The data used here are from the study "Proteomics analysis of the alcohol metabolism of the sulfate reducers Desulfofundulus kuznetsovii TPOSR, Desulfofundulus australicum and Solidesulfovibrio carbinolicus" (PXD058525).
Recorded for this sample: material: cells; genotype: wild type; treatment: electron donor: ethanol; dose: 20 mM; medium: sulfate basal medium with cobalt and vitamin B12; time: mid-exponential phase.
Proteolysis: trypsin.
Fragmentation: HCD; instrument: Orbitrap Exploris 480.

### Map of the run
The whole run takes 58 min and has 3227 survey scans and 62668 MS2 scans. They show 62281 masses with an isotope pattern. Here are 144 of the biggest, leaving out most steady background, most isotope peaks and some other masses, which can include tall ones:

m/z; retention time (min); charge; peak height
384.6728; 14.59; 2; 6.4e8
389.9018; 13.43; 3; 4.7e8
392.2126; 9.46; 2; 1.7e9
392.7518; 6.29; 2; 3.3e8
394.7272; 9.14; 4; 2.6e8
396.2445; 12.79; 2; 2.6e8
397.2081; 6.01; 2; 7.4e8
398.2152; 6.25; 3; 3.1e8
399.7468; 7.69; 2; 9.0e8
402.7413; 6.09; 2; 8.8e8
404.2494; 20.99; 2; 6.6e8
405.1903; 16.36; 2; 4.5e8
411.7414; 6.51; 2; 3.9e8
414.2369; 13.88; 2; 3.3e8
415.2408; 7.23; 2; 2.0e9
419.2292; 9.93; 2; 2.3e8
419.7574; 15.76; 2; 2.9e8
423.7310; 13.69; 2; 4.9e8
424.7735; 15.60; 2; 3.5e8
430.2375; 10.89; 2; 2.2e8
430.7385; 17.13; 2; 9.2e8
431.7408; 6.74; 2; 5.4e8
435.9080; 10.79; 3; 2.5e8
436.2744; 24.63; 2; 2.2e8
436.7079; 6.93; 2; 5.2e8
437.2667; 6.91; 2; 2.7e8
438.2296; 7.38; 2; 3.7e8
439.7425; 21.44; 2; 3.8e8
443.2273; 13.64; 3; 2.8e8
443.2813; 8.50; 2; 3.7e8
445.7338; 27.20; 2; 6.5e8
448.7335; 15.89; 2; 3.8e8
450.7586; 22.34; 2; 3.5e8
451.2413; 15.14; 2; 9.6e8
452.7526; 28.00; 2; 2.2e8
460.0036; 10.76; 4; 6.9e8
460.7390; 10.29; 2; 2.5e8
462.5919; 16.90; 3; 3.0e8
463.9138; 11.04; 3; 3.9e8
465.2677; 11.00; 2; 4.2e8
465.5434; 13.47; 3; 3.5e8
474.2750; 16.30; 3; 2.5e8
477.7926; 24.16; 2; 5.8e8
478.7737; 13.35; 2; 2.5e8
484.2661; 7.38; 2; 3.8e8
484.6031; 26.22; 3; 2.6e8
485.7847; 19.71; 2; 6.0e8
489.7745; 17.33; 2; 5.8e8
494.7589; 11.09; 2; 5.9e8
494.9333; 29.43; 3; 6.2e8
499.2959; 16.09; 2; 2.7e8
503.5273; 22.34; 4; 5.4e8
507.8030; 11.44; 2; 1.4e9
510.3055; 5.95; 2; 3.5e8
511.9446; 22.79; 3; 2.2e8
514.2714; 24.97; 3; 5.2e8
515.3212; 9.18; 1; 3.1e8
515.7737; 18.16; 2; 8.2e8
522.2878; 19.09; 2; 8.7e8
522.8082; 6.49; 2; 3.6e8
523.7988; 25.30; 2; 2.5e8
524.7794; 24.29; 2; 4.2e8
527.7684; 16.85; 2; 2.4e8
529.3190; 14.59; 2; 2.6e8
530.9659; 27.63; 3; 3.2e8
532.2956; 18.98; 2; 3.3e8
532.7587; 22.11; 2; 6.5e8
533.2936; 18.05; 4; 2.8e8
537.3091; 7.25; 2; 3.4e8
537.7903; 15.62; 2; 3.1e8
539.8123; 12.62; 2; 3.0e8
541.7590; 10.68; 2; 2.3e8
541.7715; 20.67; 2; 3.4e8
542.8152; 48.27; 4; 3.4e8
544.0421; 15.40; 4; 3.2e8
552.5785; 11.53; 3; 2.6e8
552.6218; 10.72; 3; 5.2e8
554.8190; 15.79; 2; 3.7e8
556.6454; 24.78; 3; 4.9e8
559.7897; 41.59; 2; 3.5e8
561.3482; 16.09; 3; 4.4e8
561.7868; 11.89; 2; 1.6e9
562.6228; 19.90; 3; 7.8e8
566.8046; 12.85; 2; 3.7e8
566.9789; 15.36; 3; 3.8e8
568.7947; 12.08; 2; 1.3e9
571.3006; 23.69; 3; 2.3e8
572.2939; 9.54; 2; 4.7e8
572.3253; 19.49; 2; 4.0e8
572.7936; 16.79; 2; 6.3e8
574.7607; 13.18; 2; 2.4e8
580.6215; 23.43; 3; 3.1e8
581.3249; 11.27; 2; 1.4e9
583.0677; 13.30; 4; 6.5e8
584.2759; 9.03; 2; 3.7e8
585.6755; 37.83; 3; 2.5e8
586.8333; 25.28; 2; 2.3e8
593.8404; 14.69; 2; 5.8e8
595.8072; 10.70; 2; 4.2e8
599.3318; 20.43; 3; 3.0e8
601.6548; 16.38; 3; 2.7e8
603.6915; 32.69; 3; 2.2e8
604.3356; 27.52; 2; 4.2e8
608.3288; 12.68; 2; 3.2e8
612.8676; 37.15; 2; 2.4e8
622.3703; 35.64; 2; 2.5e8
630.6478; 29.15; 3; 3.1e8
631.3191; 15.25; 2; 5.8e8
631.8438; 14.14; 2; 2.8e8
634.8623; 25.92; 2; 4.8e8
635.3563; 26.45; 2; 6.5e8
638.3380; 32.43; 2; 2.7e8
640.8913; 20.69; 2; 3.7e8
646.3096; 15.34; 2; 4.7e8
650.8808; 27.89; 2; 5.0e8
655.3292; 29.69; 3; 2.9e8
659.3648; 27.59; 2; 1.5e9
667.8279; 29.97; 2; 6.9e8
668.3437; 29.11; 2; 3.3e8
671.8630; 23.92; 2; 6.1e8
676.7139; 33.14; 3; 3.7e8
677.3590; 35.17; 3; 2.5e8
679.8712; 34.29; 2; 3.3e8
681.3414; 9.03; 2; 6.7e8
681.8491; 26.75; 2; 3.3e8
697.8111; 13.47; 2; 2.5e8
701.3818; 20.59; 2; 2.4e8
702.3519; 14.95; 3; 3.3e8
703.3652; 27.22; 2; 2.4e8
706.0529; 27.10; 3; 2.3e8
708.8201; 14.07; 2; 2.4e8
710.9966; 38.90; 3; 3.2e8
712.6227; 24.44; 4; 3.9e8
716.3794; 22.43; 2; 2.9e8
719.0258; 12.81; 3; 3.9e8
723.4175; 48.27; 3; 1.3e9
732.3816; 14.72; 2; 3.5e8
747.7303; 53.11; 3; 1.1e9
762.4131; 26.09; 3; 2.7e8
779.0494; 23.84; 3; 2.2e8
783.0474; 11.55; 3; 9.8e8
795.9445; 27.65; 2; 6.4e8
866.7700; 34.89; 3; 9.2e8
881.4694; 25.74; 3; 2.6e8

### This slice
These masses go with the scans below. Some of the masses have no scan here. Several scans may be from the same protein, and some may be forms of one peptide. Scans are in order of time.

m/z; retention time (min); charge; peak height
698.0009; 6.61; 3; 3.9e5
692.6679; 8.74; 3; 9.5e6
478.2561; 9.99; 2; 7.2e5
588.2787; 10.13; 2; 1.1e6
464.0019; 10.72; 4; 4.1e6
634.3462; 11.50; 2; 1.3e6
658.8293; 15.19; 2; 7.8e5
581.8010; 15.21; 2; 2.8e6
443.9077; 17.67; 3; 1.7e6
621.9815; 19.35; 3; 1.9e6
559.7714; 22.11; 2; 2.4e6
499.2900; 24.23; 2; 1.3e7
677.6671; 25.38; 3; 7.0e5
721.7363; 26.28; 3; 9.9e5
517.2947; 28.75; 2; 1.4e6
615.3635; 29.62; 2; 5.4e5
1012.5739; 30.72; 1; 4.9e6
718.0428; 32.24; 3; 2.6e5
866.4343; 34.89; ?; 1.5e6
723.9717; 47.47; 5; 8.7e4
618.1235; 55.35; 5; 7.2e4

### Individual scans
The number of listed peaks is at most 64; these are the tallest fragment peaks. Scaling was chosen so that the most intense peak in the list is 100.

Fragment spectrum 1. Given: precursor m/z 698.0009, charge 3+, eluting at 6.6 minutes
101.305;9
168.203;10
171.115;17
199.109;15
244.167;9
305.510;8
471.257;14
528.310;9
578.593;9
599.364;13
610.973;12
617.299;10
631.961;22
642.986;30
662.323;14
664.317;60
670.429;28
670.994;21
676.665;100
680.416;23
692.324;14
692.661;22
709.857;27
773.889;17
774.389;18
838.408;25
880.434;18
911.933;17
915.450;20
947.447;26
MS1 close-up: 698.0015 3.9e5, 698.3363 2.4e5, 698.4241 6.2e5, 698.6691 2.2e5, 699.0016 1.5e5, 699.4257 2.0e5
Match: TPAM[Oxidation]EQGKTAEQTGEDARR (90%)
Protein: Transcriptional regulator (C3Y92_10560, A0A4P6HKF2, Solidesulfovibrio carbinolicus)
Ions assigned: 171.12 (a2), 199.11 (b2), 617.30 (y11(2+)), 664.32 (y18(3+)), 676.67 (prec-CH4SO(3+)), 692.32 (prec-NH3(3+)), 692.66 (prec-NH3(3+) iso1), 709.86 (y13(2+)), 773.89 (y14(2+)), 774.39 (y14(2+) iso1), 838.41 (y15(2+)), 911.93 (y16(2+)), 915.45 (y17-CH4SO(2+)), 947.45 (y17(2+))

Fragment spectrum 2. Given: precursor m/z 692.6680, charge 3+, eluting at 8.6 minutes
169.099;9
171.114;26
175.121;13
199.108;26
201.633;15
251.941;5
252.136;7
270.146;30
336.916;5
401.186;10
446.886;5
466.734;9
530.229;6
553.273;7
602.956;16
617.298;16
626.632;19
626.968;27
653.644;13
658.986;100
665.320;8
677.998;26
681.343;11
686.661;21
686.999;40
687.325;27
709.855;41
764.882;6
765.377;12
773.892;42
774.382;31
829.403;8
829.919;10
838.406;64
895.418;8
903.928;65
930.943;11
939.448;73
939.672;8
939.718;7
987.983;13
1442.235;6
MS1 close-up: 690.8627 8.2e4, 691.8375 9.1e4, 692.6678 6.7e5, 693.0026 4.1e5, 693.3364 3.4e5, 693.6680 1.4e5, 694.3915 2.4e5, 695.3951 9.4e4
Relative to scan 1, the neutral mass is about 16.00 Da lighter. Shared peaks include scan 1's b2, y11(2+), y13(2+), y14(2+) and y15(2+). Moved by the same mass, divided by the ion's charge: scan 1's y16(2+) to 903.93, y17(2+) to 939.45, y18(3+) to 658.99.
Match: TPAMEQGKTAEQTGEDARR (99%)
Protein: Transcriptional regulator (C3Y92_10560, A0A4P6HKF2, Solidesulfovibrio carbinolicus)
Ions assigned: 169.10 (int(PA)), 171.11 (a2), 175.12 (y1), 199.11 (b2), 201.63 (y3(2+)), 252.14 (b3-H2O), 270.15 (b3), 401.19 (b4), 466.73 (y8(2+)), 530.23 (b5), 602.96 (y16(3+)), 617.30 (y11(2+)), 626.63 (y17(3+)), 626.97 (y17(3+) iso1), 658.99 (y18(3+)), 681.34 (y12(2+)), 686.66 (prec-H2O(3+)), 687.00 (prec-NH3(3+)), 687.33 (b13(2+)), 709.86 (y13(2+)), 764.88 (y14-H2O(2+)), 765.38 (y14-NH3(2+)), 773.89 (y14(2+)), 829.40 (y15-H2O(2+)), 838.41 (y15(2+)), 895.42 (y16-NH3(2+)), 903.93 (y16(2+)), 939.45 (y17(2+)), 987.98 (y18(2+))

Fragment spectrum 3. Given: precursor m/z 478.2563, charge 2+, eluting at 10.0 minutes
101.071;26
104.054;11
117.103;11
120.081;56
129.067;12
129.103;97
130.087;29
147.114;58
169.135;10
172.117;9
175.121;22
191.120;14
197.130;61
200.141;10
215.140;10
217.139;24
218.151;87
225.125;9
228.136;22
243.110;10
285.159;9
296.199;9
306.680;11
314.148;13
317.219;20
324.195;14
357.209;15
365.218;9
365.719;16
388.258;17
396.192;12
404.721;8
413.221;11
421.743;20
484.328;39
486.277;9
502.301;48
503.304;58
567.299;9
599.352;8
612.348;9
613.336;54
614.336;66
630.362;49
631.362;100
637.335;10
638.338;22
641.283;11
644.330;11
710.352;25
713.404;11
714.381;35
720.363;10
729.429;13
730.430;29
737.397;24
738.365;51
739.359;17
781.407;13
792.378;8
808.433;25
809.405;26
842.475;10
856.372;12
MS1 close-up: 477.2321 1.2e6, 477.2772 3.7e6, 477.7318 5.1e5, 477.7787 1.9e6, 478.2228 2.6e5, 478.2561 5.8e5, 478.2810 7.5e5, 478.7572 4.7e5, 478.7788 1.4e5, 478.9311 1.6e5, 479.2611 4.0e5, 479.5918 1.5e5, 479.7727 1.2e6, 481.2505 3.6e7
Match: FASRFEAK (60%)
Protein: Pilus assembly protein CpaF (C3Y92_04995, A0A4V0YQK6, Solidesulfovibrio carbinolicus), if the peptide is right
Ions assigned: 120.08 (imm. F), 129.10 (y1-H2O), 130.09 (y1-NH3), 147.11 (y1), 191.12 (a2), 200.14 (y2-H2O), 218.15 (y2), 404.72 (y7(2+)), 737.40 (y6), 738.37 (b6), 781.41 (a7), 792.38 (b7-NH3), 808.43 (y7), 809.41 (b7)

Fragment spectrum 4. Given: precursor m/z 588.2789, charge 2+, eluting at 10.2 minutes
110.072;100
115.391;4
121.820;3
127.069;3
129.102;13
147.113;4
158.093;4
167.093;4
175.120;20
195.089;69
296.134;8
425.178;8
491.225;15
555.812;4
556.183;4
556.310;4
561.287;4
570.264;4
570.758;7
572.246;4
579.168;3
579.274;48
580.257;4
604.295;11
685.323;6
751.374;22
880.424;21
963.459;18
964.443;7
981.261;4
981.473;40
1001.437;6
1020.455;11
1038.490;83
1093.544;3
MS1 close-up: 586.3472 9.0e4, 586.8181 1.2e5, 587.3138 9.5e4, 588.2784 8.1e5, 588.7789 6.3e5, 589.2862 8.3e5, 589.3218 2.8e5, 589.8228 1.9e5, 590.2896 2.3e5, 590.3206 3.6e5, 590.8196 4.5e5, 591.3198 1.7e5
Match: HGTEFISNDR (99%)
Protein: HprK-related kinase B (C3Y92_08245, A0A4P6HJE0, Solidesulfovibrio carbinolicus)
Ions assigned: 110.07 (imm. H), 158.09 (y1-NH3), 167.09 (a2), 175.12 (y1), 195.09 (b2), 296.13 (b3), 425.18 (b4), 491.23 (y4), 572.25 (b5), 579.27 (prec-H2O(2+)), 604.30 (y5), 685.32 (b6), 751.37 (y6), 880.42 (y7), 963.46 (y8-H2O), 964.44 (y8-NH3), 981.47 (y8), 1001.44 (b9), 1020.46 (y9-H2O), 1038.49 (y9)

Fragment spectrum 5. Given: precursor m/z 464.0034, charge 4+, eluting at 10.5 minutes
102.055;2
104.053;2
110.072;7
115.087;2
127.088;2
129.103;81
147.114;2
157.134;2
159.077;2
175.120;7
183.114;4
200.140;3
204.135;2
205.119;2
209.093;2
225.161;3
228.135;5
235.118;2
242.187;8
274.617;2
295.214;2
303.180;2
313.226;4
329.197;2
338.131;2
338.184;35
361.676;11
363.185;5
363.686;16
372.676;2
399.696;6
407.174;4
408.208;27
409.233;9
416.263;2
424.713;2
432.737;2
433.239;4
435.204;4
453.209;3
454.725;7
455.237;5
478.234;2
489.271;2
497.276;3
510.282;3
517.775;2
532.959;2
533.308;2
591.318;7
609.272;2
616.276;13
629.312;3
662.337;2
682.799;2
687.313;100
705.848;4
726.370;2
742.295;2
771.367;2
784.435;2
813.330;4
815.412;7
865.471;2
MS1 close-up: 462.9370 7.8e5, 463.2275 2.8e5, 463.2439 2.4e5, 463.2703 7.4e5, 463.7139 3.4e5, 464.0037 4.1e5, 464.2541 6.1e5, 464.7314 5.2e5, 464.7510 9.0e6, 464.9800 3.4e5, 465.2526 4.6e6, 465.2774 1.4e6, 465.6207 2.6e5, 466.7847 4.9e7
Match: no peptide assigned
Some peaks fit a peptide that may have been co-isolated: LKAYDYR, charge 2, m/z 464.75; its peaks: 175.12 (y1), 242.19 (b2), 313.23 (b3), 338.18 (y2), 453.21 (y3), 591.32 (b5), 616.28 (y4), 687.31 (y5)

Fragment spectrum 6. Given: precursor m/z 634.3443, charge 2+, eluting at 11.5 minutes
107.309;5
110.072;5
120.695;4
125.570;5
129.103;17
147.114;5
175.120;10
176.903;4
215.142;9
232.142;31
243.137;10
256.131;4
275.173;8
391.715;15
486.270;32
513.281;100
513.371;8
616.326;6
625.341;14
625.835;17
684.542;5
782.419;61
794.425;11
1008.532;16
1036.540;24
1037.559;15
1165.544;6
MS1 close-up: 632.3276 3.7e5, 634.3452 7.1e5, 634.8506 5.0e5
Match: LESRPPNIEGR (99%)
Protein: Pilus assembly protein CpaF (C3Y92_04995, A0A4V0YQK6, Solidesulfovibrio carbinolicus)
Ions assigned: 175.12 (y1), 215.14 (a2), 232.14 (y2), 243.14 (b2), 391.72 (y7(2+)), 486.27 (b4), 513.28 (y9(2+)), 625.34 (prec-H2O(2+)), 625.84 (prec-NH3(2+)), 782.42 (y7), 794.43 (b7), 1008.53 (y9-NH3), 1036.54 (b9)

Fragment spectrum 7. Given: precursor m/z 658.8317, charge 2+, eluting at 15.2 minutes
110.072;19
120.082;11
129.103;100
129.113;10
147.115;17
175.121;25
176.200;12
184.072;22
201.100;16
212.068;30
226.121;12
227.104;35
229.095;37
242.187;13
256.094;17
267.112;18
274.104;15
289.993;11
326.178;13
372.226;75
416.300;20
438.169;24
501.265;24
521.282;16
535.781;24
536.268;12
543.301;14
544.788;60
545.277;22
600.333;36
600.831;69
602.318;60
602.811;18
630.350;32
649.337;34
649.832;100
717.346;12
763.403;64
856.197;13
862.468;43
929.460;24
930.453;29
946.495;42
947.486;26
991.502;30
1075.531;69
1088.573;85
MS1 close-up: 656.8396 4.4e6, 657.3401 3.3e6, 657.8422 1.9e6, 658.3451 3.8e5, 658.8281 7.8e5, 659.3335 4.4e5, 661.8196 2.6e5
Match: NNPEVYVEPQK (99%)
Protein: Penicillin-binding protein activator LpoB (C3Y92_18440, A0A4P6HUF1, Solidesulfovibrio carbinolicus)
Ions assigned: 129.10 (y1-H2O), 147.12 (y1), 201.10 (a2), 212.07 (b2-NH3), 226.12 (int(PQ)), 227.10 (int(PE)), 229.10 (b2), 372.23 (y3), 438.17 (b4-NH3), 501.27 (y4), 535.78 (y9-H2O(2+)), 536.27 (y9-NH3(2+)), 544.79 (y9(2+)), 600.33 (y5), 649.83 (prec-H2O(2+)), 717.35 (int(PEVYVE)), 763.40 (y6), 862.47 (y7), 991.50 (y8), 1088.57 (y9)

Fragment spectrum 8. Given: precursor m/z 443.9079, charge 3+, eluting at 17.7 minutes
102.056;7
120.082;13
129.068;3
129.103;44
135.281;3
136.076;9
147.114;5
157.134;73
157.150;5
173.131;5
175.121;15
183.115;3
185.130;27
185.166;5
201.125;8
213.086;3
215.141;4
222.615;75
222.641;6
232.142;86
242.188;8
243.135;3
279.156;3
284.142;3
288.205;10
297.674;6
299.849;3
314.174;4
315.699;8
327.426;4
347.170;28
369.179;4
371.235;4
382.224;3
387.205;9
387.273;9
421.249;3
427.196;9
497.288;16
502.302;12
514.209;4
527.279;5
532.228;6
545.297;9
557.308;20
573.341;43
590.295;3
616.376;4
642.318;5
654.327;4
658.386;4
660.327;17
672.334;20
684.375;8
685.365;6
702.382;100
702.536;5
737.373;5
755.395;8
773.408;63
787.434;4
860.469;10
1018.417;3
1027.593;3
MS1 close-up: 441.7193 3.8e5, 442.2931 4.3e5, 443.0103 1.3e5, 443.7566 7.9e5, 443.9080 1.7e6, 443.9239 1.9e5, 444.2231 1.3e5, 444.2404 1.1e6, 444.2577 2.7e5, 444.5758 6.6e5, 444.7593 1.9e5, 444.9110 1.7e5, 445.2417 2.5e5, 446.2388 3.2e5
Match: LKESSLDLPDGR (98%)
Protein: HprK-related kinase B (C3Y92_08245, A0A4P6HJE0, Solidesulfovibrio carbinolicus)
Ions assigned: 102.06 (imm. E), 173.13 (int(SL-CO)), 175.12 (y1), 183.12 (int(SL-H2O)), 201.13 (int(SL)), 213.09 (int(PD)), 222.62 (y4(2+)), 232.14 (y2), 242.19 (b2), 279.16 (y5(2+)), 347.17 (y3), 371.24 (b3), 387.21 (b7(2+)), 427.20 (y4-NH3), 527.28 (b5-H2O), 545.30 (b5), 557.31 (y5), 654.33 (y6-H2O), 658.39 (b6), 672.33 (y6), 755.40 (b7-H2O), 773.41 (b7)

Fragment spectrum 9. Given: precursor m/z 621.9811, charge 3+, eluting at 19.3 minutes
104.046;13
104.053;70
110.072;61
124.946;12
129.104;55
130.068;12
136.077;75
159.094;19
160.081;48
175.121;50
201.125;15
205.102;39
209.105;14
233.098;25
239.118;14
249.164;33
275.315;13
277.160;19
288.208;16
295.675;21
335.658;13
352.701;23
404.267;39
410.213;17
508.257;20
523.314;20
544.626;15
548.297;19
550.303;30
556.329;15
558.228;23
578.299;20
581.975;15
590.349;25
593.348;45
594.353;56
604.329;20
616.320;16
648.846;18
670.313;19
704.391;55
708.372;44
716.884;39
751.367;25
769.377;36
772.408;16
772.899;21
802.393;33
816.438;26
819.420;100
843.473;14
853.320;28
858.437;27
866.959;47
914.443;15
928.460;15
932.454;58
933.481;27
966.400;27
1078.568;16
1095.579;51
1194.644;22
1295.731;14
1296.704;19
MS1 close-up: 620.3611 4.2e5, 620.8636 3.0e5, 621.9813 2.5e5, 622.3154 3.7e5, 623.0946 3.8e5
Match: MTAQHTVYIDNWTKR (99%)
Protein: Penicillin-binding protein activator LpoB (C3Y92_18440, A0A4P6HUF1, Solidesulfovibrio carbinolicus)
Ions assigned: 104.05 (imm. M), 110.07 (imm. H), 136.08 (imm. Y), 159.09 (imm. W), 175.12 (y1), 201.13 (int(TV)), 205.10 (a2), 233.10 (b2), 239.12 (int(HT)), 249.16 (int(YI-CO)), 277.16 (int(YI)), 295.68 (y4(2+)), 335.66 (b6(2+)), 352.70 (y5(2+)), 404.27 (y3), 410.21 (y6(2+)), 544.63 (y13(3+)), 548.30 (y8(2+)), 590.35 (y4), 616.32 (prec-NH3(3+)), 670.31 (b6), 704.39 (y5), 708.37 (y11-NH3(2+)), 716.88 (y11(2+)), 751.37 (b7-H2O), 769.38 (b7), 772.41 (y12-NH3(2+)), 802.39 (y6-NH3), 816.44 (y13(2+)), 819.42 (y6), 858.44 (y14-NH3(2+)), 866.96 (y14(2+)), 914.44 (b8-H2O), 932.45 (b8), 1078.57 (y8-NH3), 1095.58 (y8), 1194.64 (y9)

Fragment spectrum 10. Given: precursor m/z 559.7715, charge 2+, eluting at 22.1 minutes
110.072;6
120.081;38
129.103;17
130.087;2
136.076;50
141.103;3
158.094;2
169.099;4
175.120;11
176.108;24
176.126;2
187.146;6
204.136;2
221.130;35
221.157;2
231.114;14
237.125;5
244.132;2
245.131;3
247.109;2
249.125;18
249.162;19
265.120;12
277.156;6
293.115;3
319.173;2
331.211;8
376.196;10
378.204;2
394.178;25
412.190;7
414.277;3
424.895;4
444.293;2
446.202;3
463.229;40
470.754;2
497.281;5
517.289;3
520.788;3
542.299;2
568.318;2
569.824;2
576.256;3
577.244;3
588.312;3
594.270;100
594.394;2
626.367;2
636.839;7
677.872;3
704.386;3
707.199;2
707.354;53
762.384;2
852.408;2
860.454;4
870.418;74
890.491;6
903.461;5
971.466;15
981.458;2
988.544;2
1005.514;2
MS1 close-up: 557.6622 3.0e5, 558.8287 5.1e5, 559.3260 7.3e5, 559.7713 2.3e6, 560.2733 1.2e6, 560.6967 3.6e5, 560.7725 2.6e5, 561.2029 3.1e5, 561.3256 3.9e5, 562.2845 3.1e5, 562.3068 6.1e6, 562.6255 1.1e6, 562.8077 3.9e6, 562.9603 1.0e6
Match: FTYIMSGGSR (99%)
Protein: Penicillin-binding protein activator LpoB (C3Y92_18440, A0A4P6HUF1, Solidesulfovibrio carbinolicus)
Ions assigned: 120.08 (imm. F), 136.08 (imm. Y), 158.09 (y1-NH3), 175.12 (y1), 176.13 (y1 iso1), 221.13 (a2), 231.11 (b2-H2O), 237.13 (int(TY-CO)), 247.11 (int(TY-H2O)), 249.13 (b2), 249.16 (int(YI-CO)), 265.12 (int(TY)), 277.16 (int(YI)), 319.17 (y3), 376.20 (y4), 378.20 (int(TYI)), 394.18 (b3-H2O), 412.19 (b3), 446.20 (y5-NH3), 463.23 (y5), 576.26 (y6-H2O), 577.24 (y6-NH3), 594.27 (y6), 707.35 (y7), 852.41 (y8-H2O), 870.42 (y8), 971.47 (y9)

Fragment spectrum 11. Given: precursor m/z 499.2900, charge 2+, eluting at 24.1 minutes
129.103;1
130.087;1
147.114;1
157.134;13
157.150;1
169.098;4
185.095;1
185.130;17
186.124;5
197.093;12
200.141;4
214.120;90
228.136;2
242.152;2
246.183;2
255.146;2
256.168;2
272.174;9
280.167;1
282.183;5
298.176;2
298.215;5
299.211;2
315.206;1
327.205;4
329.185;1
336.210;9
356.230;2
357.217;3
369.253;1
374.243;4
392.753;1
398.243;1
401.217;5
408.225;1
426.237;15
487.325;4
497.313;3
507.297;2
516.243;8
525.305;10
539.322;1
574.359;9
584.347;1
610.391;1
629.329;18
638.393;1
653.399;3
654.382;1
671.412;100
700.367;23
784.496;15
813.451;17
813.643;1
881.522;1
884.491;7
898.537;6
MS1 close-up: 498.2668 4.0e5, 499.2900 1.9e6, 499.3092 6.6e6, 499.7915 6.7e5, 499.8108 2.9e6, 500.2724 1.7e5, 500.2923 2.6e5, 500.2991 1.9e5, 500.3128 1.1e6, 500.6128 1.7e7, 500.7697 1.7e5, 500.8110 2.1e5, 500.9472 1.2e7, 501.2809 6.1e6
Match: AIIADPEIR (45%)
Protein: Hydrogenase maturation protein HypD (SAMN02745219_01429, A0A1M6FB72, Desulfofundulus thermosubterraneus), if the peptide is right
Ions assigned: 157.13 (a2), 185.13 (b2), 298.22 (b3), 369.25 (b4), 629.33 (y5), 700.37 (y6), 813.45 (y7)
Probable co-eluting peptide: VNIPSLQVK, charge 2, m/z 499.31; its peaks: 147.11 (y1), 214.12 (b2), 246.18 (y2), 327.21 (b3), 374.24 (y3), 487.33 (y4), 574.36 (y5), 671.41 (y6), 784.50 (y7), 898.54 (y8)

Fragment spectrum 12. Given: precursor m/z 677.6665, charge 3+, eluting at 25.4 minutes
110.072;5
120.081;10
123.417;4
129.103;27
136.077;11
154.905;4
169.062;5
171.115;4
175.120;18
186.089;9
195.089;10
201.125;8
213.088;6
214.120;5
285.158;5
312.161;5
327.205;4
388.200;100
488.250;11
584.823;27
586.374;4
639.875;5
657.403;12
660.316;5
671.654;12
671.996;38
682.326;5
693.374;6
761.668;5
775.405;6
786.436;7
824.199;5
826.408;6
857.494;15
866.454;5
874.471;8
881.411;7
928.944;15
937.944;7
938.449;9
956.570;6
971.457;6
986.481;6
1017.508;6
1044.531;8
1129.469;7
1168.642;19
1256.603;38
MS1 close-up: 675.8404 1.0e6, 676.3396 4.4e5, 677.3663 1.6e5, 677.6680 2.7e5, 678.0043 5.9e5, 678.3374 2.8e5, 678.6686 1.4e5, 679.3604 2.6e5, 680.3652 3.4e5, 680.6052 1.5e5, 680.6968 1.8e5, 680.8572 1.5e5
Match: RIEFFYTSPDMRPSER (90%)
Protein: Chemotaxis protein MotB (C3Y92_16740, A0A4V0YR72, Solidesulfovibrio carbinolicus)
Ions assigned: 120.08 (imm. F), 136.08 (imm. Y), 175.12 (y1), 213.09 (int(PD)), 388.20 (y6(2+)), 488.25 (y4), 671.65 (prec-H2O(3+)), 672.00 (prec-NH3(3+)), 693.37 (b5), 775.41 (y6), 881.41 (y14(2+)), 928.94 (b15(2+)), 937.94 (y15(2+)), 938.45 (y15(2+) iso1), 1044.53 (b8), 1256.60 (b10)

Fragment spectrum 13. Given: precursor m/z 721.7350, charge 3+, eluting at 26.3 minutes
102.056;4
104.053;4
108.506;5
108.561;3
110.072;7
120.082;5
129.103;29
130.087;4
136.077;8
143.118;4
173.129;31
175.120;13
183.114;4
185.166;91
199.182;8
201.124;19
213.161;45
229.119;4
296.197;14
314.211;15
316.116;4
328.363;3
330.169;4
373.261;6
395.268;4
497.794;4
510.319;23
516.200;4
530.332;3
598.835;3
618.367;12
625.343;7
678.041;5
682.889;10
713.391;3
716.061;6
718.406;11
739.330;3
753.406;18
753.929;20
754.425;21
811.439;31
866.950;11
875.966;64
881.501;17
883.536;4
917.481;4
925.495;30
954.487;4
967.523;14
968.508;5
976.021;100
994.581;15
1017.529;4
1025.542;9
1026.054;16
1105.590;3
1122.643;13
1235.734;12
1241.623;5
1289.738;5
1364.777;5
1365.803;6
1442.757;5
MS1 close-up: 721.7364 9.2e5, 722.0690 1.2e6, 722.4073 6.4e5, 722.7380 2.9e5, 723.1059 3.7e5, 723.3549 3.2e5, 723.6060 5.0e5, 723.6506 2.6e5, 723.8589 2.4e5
Match: IVTVEDAAELQLKQDHVVR (99%)
Protein: Pilus assembly protein CpaF (C3Y92_04995, A0A4V0YQK6, Solidesulfovibrio carbinolicus)
Ions assigned: 102.06 (imm. E), 110.07 (imm. H), 173.13 (int(VT-CO)), 175.12 (y1), 183.11 (int(VT-H2O)), 185.17 (a2), 201.12 (int(VT)), 213.16 (b2), 229.12 (int(VE)), 296.20 (b3-H2O), 314.21 (b3), 316.12 (int(EDA)), 330.17 (int(TVE)), 373.26 (y3), 395.27 (b4-H2O), 497.79 (y8(2+)), 510.32 (y4), 618.37 (y10(2+)), 625.34 (y5), 682.89 (y11(2+)), 716.06 (prec-NH3(3+)), 718.41 (y12(2+)), 753.41 (y6), 753.93 (y13(2+)), 754.43 (y13(2+) iso1), 811.44 (y14(2+)), 866.95 (y15-H2O(2+)), 875.97 (y15(2+)), 881.50 (y7), 925.50 (y16(2+)), 967.52 (y17-NH3(2+)), 976.02 (y17(2+)), 994.58 (y8), 1025.54 (y18(2+)), 1122.64 (y9), 1235.73 (y10), 1364.78 (y11)

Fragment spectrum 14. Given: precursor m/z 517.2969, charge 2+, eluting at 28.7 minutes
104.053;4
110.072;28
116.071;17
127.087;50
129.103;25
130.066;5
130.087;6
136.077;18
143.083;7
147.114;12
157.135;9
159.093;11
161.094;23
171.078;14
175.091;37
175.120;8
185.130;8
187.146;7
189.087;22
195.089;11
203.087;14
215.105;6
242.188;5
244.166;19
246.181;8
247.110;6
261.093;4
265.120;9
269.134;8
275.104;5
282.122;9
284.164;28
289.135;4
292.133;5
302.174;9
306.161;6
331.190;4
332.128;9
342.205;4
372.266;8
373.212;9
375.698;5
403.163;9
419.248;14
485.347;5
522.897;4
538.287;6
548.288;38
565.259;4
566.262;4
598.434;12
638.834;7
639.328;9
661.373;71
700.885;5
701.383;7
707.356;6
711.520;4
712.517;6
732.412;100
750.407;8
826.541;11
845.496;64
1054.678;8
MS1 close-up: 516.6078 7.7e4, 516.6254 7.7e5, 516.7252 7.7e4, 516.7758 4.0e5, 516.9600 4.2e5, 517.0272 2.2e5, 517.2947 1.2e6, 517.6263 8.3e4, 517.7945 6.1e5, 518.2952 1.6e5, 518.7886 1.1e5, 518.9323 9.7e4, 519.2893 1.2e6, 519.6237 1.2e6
Match: STLALEIMR (90%)
Protein: HprK-related kinase B (C3Y92_08245, A0A4P6HJE0, Solidesulfovibrio carbinolicus)
Ions assigned: 104.05 (imm. M), 157.14 (int(LA-CO)), 161.09 (a2), 171.08 (b2-H2O), 175.12 (y1), 185.13 (int(LA)), 189.09 (b2), 284.16 (b3-H2O), 289.14 (y2-NH3), 302.17 (b3), 306.16 (y2), 331.19 (y5(2+)), 373.21 (b4), 419.25 (y3), 548.29 (y4), 661.37 (y5), 732.41 (y6), 845.50 (y7)
Probable co-eluting peptide: AMEYGAVDIILKPK, charge 3, m/z 516.63; its peaks: 147.11 (y1), 203.09 (b2), 244.17 (y2), 332.13 (b3), 485.35 (y4), 598.43 (y5), 711.52 (y6), 826.54 (y7)

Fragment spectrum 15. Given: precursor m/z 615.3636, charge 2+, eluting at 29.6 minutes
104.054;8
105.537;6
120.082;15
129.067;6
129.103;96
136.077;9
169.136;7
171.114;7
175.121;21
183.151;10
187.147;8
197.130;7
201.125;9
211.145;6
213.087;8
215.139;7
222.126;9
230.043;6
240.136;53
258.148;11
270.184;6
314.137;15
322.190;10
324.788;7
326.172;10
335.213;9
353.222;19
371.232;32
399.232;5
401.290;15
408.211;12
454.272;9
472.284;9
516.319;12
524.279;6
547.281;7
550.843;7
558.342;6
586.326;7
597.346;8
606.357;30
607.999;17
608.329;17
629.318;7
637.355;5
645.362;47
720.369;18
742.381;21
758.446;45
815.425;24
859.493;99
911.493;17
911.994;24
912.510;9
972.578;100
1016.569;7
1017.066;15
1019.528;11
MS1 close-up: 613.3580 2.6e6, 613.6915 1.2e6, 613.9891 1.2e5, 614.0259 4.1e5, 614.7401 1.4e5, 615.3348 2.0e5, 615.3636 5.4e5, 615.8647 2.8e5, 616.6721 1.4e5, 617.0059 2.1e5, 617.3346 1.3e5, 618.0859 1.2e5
Match: EKLTIEDLIR (99%)
Protein: Pilus assembly protein CpaF (C3Y92_04995, A0A4V0YQK6, Solidesulfovibrio carbinolicus)
Ions assigned: 175.12 (y1), 187.15 (int(LT-CO)), 197.13 (int(LT-H2O)), 215.14 (int(LT)), 240.14 (b2-H2O), 258.15 (b2), 353.22 (b3-H2O), 371.23 (b3), 401.29 (y3), 454.27 (b4-H2O), 472.28 (b4), 516.32 (y4), 550.84 (y9(2+)), 606.36 (prec-H2O(2+)), 645.36 (y5), 758.45 (y6), 859.49 (y7), 972.58 (y8)

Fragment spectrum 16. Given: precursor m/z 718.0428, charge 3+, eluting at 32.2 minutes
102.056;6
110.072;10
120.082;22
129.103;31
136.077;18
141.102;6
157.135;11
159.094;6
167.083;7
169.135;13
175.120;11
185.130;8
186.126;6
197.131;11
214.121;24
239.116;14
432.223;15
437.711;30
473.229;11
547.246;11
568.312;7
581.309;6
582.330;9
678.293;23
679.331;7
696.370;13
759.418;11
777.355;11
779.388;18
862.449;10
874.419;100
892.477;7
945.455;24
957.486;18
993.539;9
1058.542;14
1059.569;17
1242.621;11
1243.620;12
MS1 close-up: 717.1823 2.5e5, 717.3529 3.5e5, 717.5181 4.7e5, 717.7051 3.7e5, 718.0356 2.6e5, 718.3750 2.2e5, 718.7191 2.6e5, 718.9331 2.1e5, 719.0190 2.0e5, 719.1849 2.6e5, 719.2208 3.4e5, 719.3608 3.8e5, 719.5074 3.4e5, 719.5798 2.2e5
Match: VNPGTVLNNPSLAPVMDAADR as its M+1 isotope (95%)
Protein: HprK-related kinase B (C3Y92_08245, A0A4P6HJE0, Solidesulfovibrio carbinolicus)
Ions assigned: 157.14 (int(LA-CO)), 169.14 (int(PV-CO)), 175.12 (y1), 185.13 (int(LA)), 186.13 (a2), 197.13 (int(PV)), 214.12 (b2), 432.22 (y4), 437.71 (y8(2+)), 473.23 (y9(2+)), 547.25 (y5), 568.31 (b6), 582.33 (int(PGTVLN)), 678.29 (y6), 777.36 (y7), 874.42 (y8), 945.46 (y9), 1058.54 (y10), 1242.62 (y12), 1243.62 (y12 iso1)

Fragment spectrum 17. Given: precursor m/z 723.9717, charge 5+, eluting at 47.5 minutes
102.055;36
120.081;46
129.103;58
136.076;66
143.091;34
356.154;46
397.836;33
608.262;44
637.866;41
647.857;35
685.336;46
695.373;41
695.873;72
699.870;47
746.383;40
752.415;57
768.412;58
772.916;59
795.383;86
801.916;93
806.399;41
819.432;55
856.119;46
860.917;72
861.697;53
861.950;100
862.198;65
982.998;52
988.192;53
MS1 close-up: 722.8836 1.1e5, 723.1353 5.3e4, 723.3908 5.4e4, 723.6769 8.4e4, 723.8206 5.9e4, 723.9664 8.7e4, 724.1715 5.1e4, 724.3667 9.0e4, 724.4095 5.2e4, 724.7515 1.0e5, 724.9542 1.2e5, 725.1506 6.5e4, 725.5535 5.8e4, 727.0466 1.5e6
Match: unassigned

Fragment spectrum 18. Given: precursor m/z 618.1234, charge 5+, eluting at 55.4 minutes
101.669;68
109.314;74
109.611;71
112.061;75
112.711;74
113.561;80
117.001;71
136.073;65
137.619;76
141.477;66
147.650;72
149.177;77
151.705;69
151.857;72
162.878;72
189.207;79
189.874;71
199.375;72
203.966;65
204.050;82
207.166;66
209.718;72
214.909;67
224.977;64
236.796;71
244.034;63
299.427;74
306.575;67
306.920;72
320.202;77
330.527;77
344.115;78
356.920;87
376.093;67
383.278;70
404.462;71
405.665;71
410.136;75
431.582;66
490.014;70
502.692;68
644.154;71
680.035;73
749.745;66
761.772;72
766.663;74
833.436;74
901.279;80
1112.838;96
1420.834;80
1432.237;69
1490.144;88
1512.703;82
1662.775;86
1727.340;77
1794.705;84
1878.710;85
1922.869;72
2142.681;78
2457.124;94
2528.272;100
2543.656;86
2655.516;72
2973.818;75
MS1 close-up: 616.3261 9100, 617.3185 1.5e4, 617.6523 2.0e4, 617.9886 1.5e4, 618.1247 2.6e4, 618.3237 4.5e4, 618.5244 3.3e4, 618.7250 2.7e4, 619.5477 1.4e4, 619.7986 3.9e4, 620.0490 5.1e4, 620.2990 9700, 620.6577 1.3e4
Match: unknown

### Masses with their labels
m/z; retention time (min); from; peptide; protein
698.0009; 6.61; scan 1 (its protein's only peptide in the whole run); TPAM[Oxidation]EQGKTAEQTGEDARR; Transcriptional regulator (A0A4P6HKF2) (rests on one peptide)
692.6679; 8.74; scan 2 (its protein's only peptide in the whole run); TPAMEQGKTAEQTGEDARR; Transcriptional regulator (A0A4P6HKF2) (rests on one peptide)
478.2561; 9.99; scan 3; FASRFEAK (uncertain); Pilus assembly protein CpaF (A0A4V0YQK6), if the peptide is right
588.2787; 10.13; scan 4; HGTEFISNDR; HprK-related kinase B (A0A4P6HJE0)
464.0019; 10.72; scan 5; unknown; -
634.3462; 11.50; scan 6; LESRPPNIEGR; Pilus assembly protein CpaF (A0A4V0YQK6)
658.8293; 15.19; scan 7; NNPEVYVEPQK; Penicillin-binding protein activator LpoB (A0A4P6HUF1)
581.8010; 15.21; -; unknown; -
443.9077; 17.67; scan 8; LKESSLDLPDGR; HprK-related kinase B (A0A4P6HJE0)
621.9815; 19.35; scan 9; MTAQHTVYIDNWTKR; Penicillin-binding protein activator LpoB (A0A4P6HUF1)
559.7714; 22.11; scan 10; FTYIMSGGSR; Penicillin-binding protein activator LpoB (A0A4P6HUF1)
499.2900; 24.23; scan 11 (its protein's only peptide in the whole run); AIIADPEIR (only a guess); Hydrogenase maturation protein HypD (A0A1M6FB72), if the peptide is right (rests on one peptide)
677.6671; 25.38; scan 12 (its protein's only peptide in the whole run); RIEFFYTSPDMRPSER; Chemotaxis protein MotB (A0A4V0YR72) (rests on one peptide)
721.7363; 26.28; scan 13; IVTVEDAAELQLKQDHVVR; Pilus assembly protein CpaF (A0A4V0YQK6)
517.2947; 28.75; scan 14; STLALEIMR; HprK-related kinase B (A0A4P6HJE0)
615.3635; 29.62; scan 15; EKLTIEDLIR; Pilus assembly protein CpaF (A0A4V0YQK6)
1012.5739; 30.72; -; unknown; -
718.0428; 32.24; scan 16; VNPGTVLNNPSLAPVMDAADR as its M+1 isotope; HprK-related kinase B (A0A4P6HJE0)
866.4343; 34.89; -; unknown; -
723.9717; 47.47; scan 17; unknown; -
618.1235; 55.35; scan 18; unknown; -

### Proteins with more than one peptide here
- Scans 4, 8, 14 and 16: 4 peptides of HprK-related kinase B (C3Y92_08245, A0A4P6HJE0, Solidesulfovibrio carbinolicus). These scans cover residues 89-100, 174-192 and 213-233 of its 360 residues.
- Scans 6, 13 and 15: 3 peptides of Pilus assembly protein CpaF (C3Y92_04995, A0A4V0YQK6, Solidesulfovibrio carbinolicus). These scans cover residues 200-209 and 258-287 of its 457 residues. Scan 3 may belong here too.
- Scans 7, 9 and 10: 3 peptides of Penicillin-binding protein activator LpoB (C3Y92_18440, A0A4P6HUF1, Solidesulfovibrio carbinolicus). These scans cover residues 26-51 and 128-137 of its 230 residues.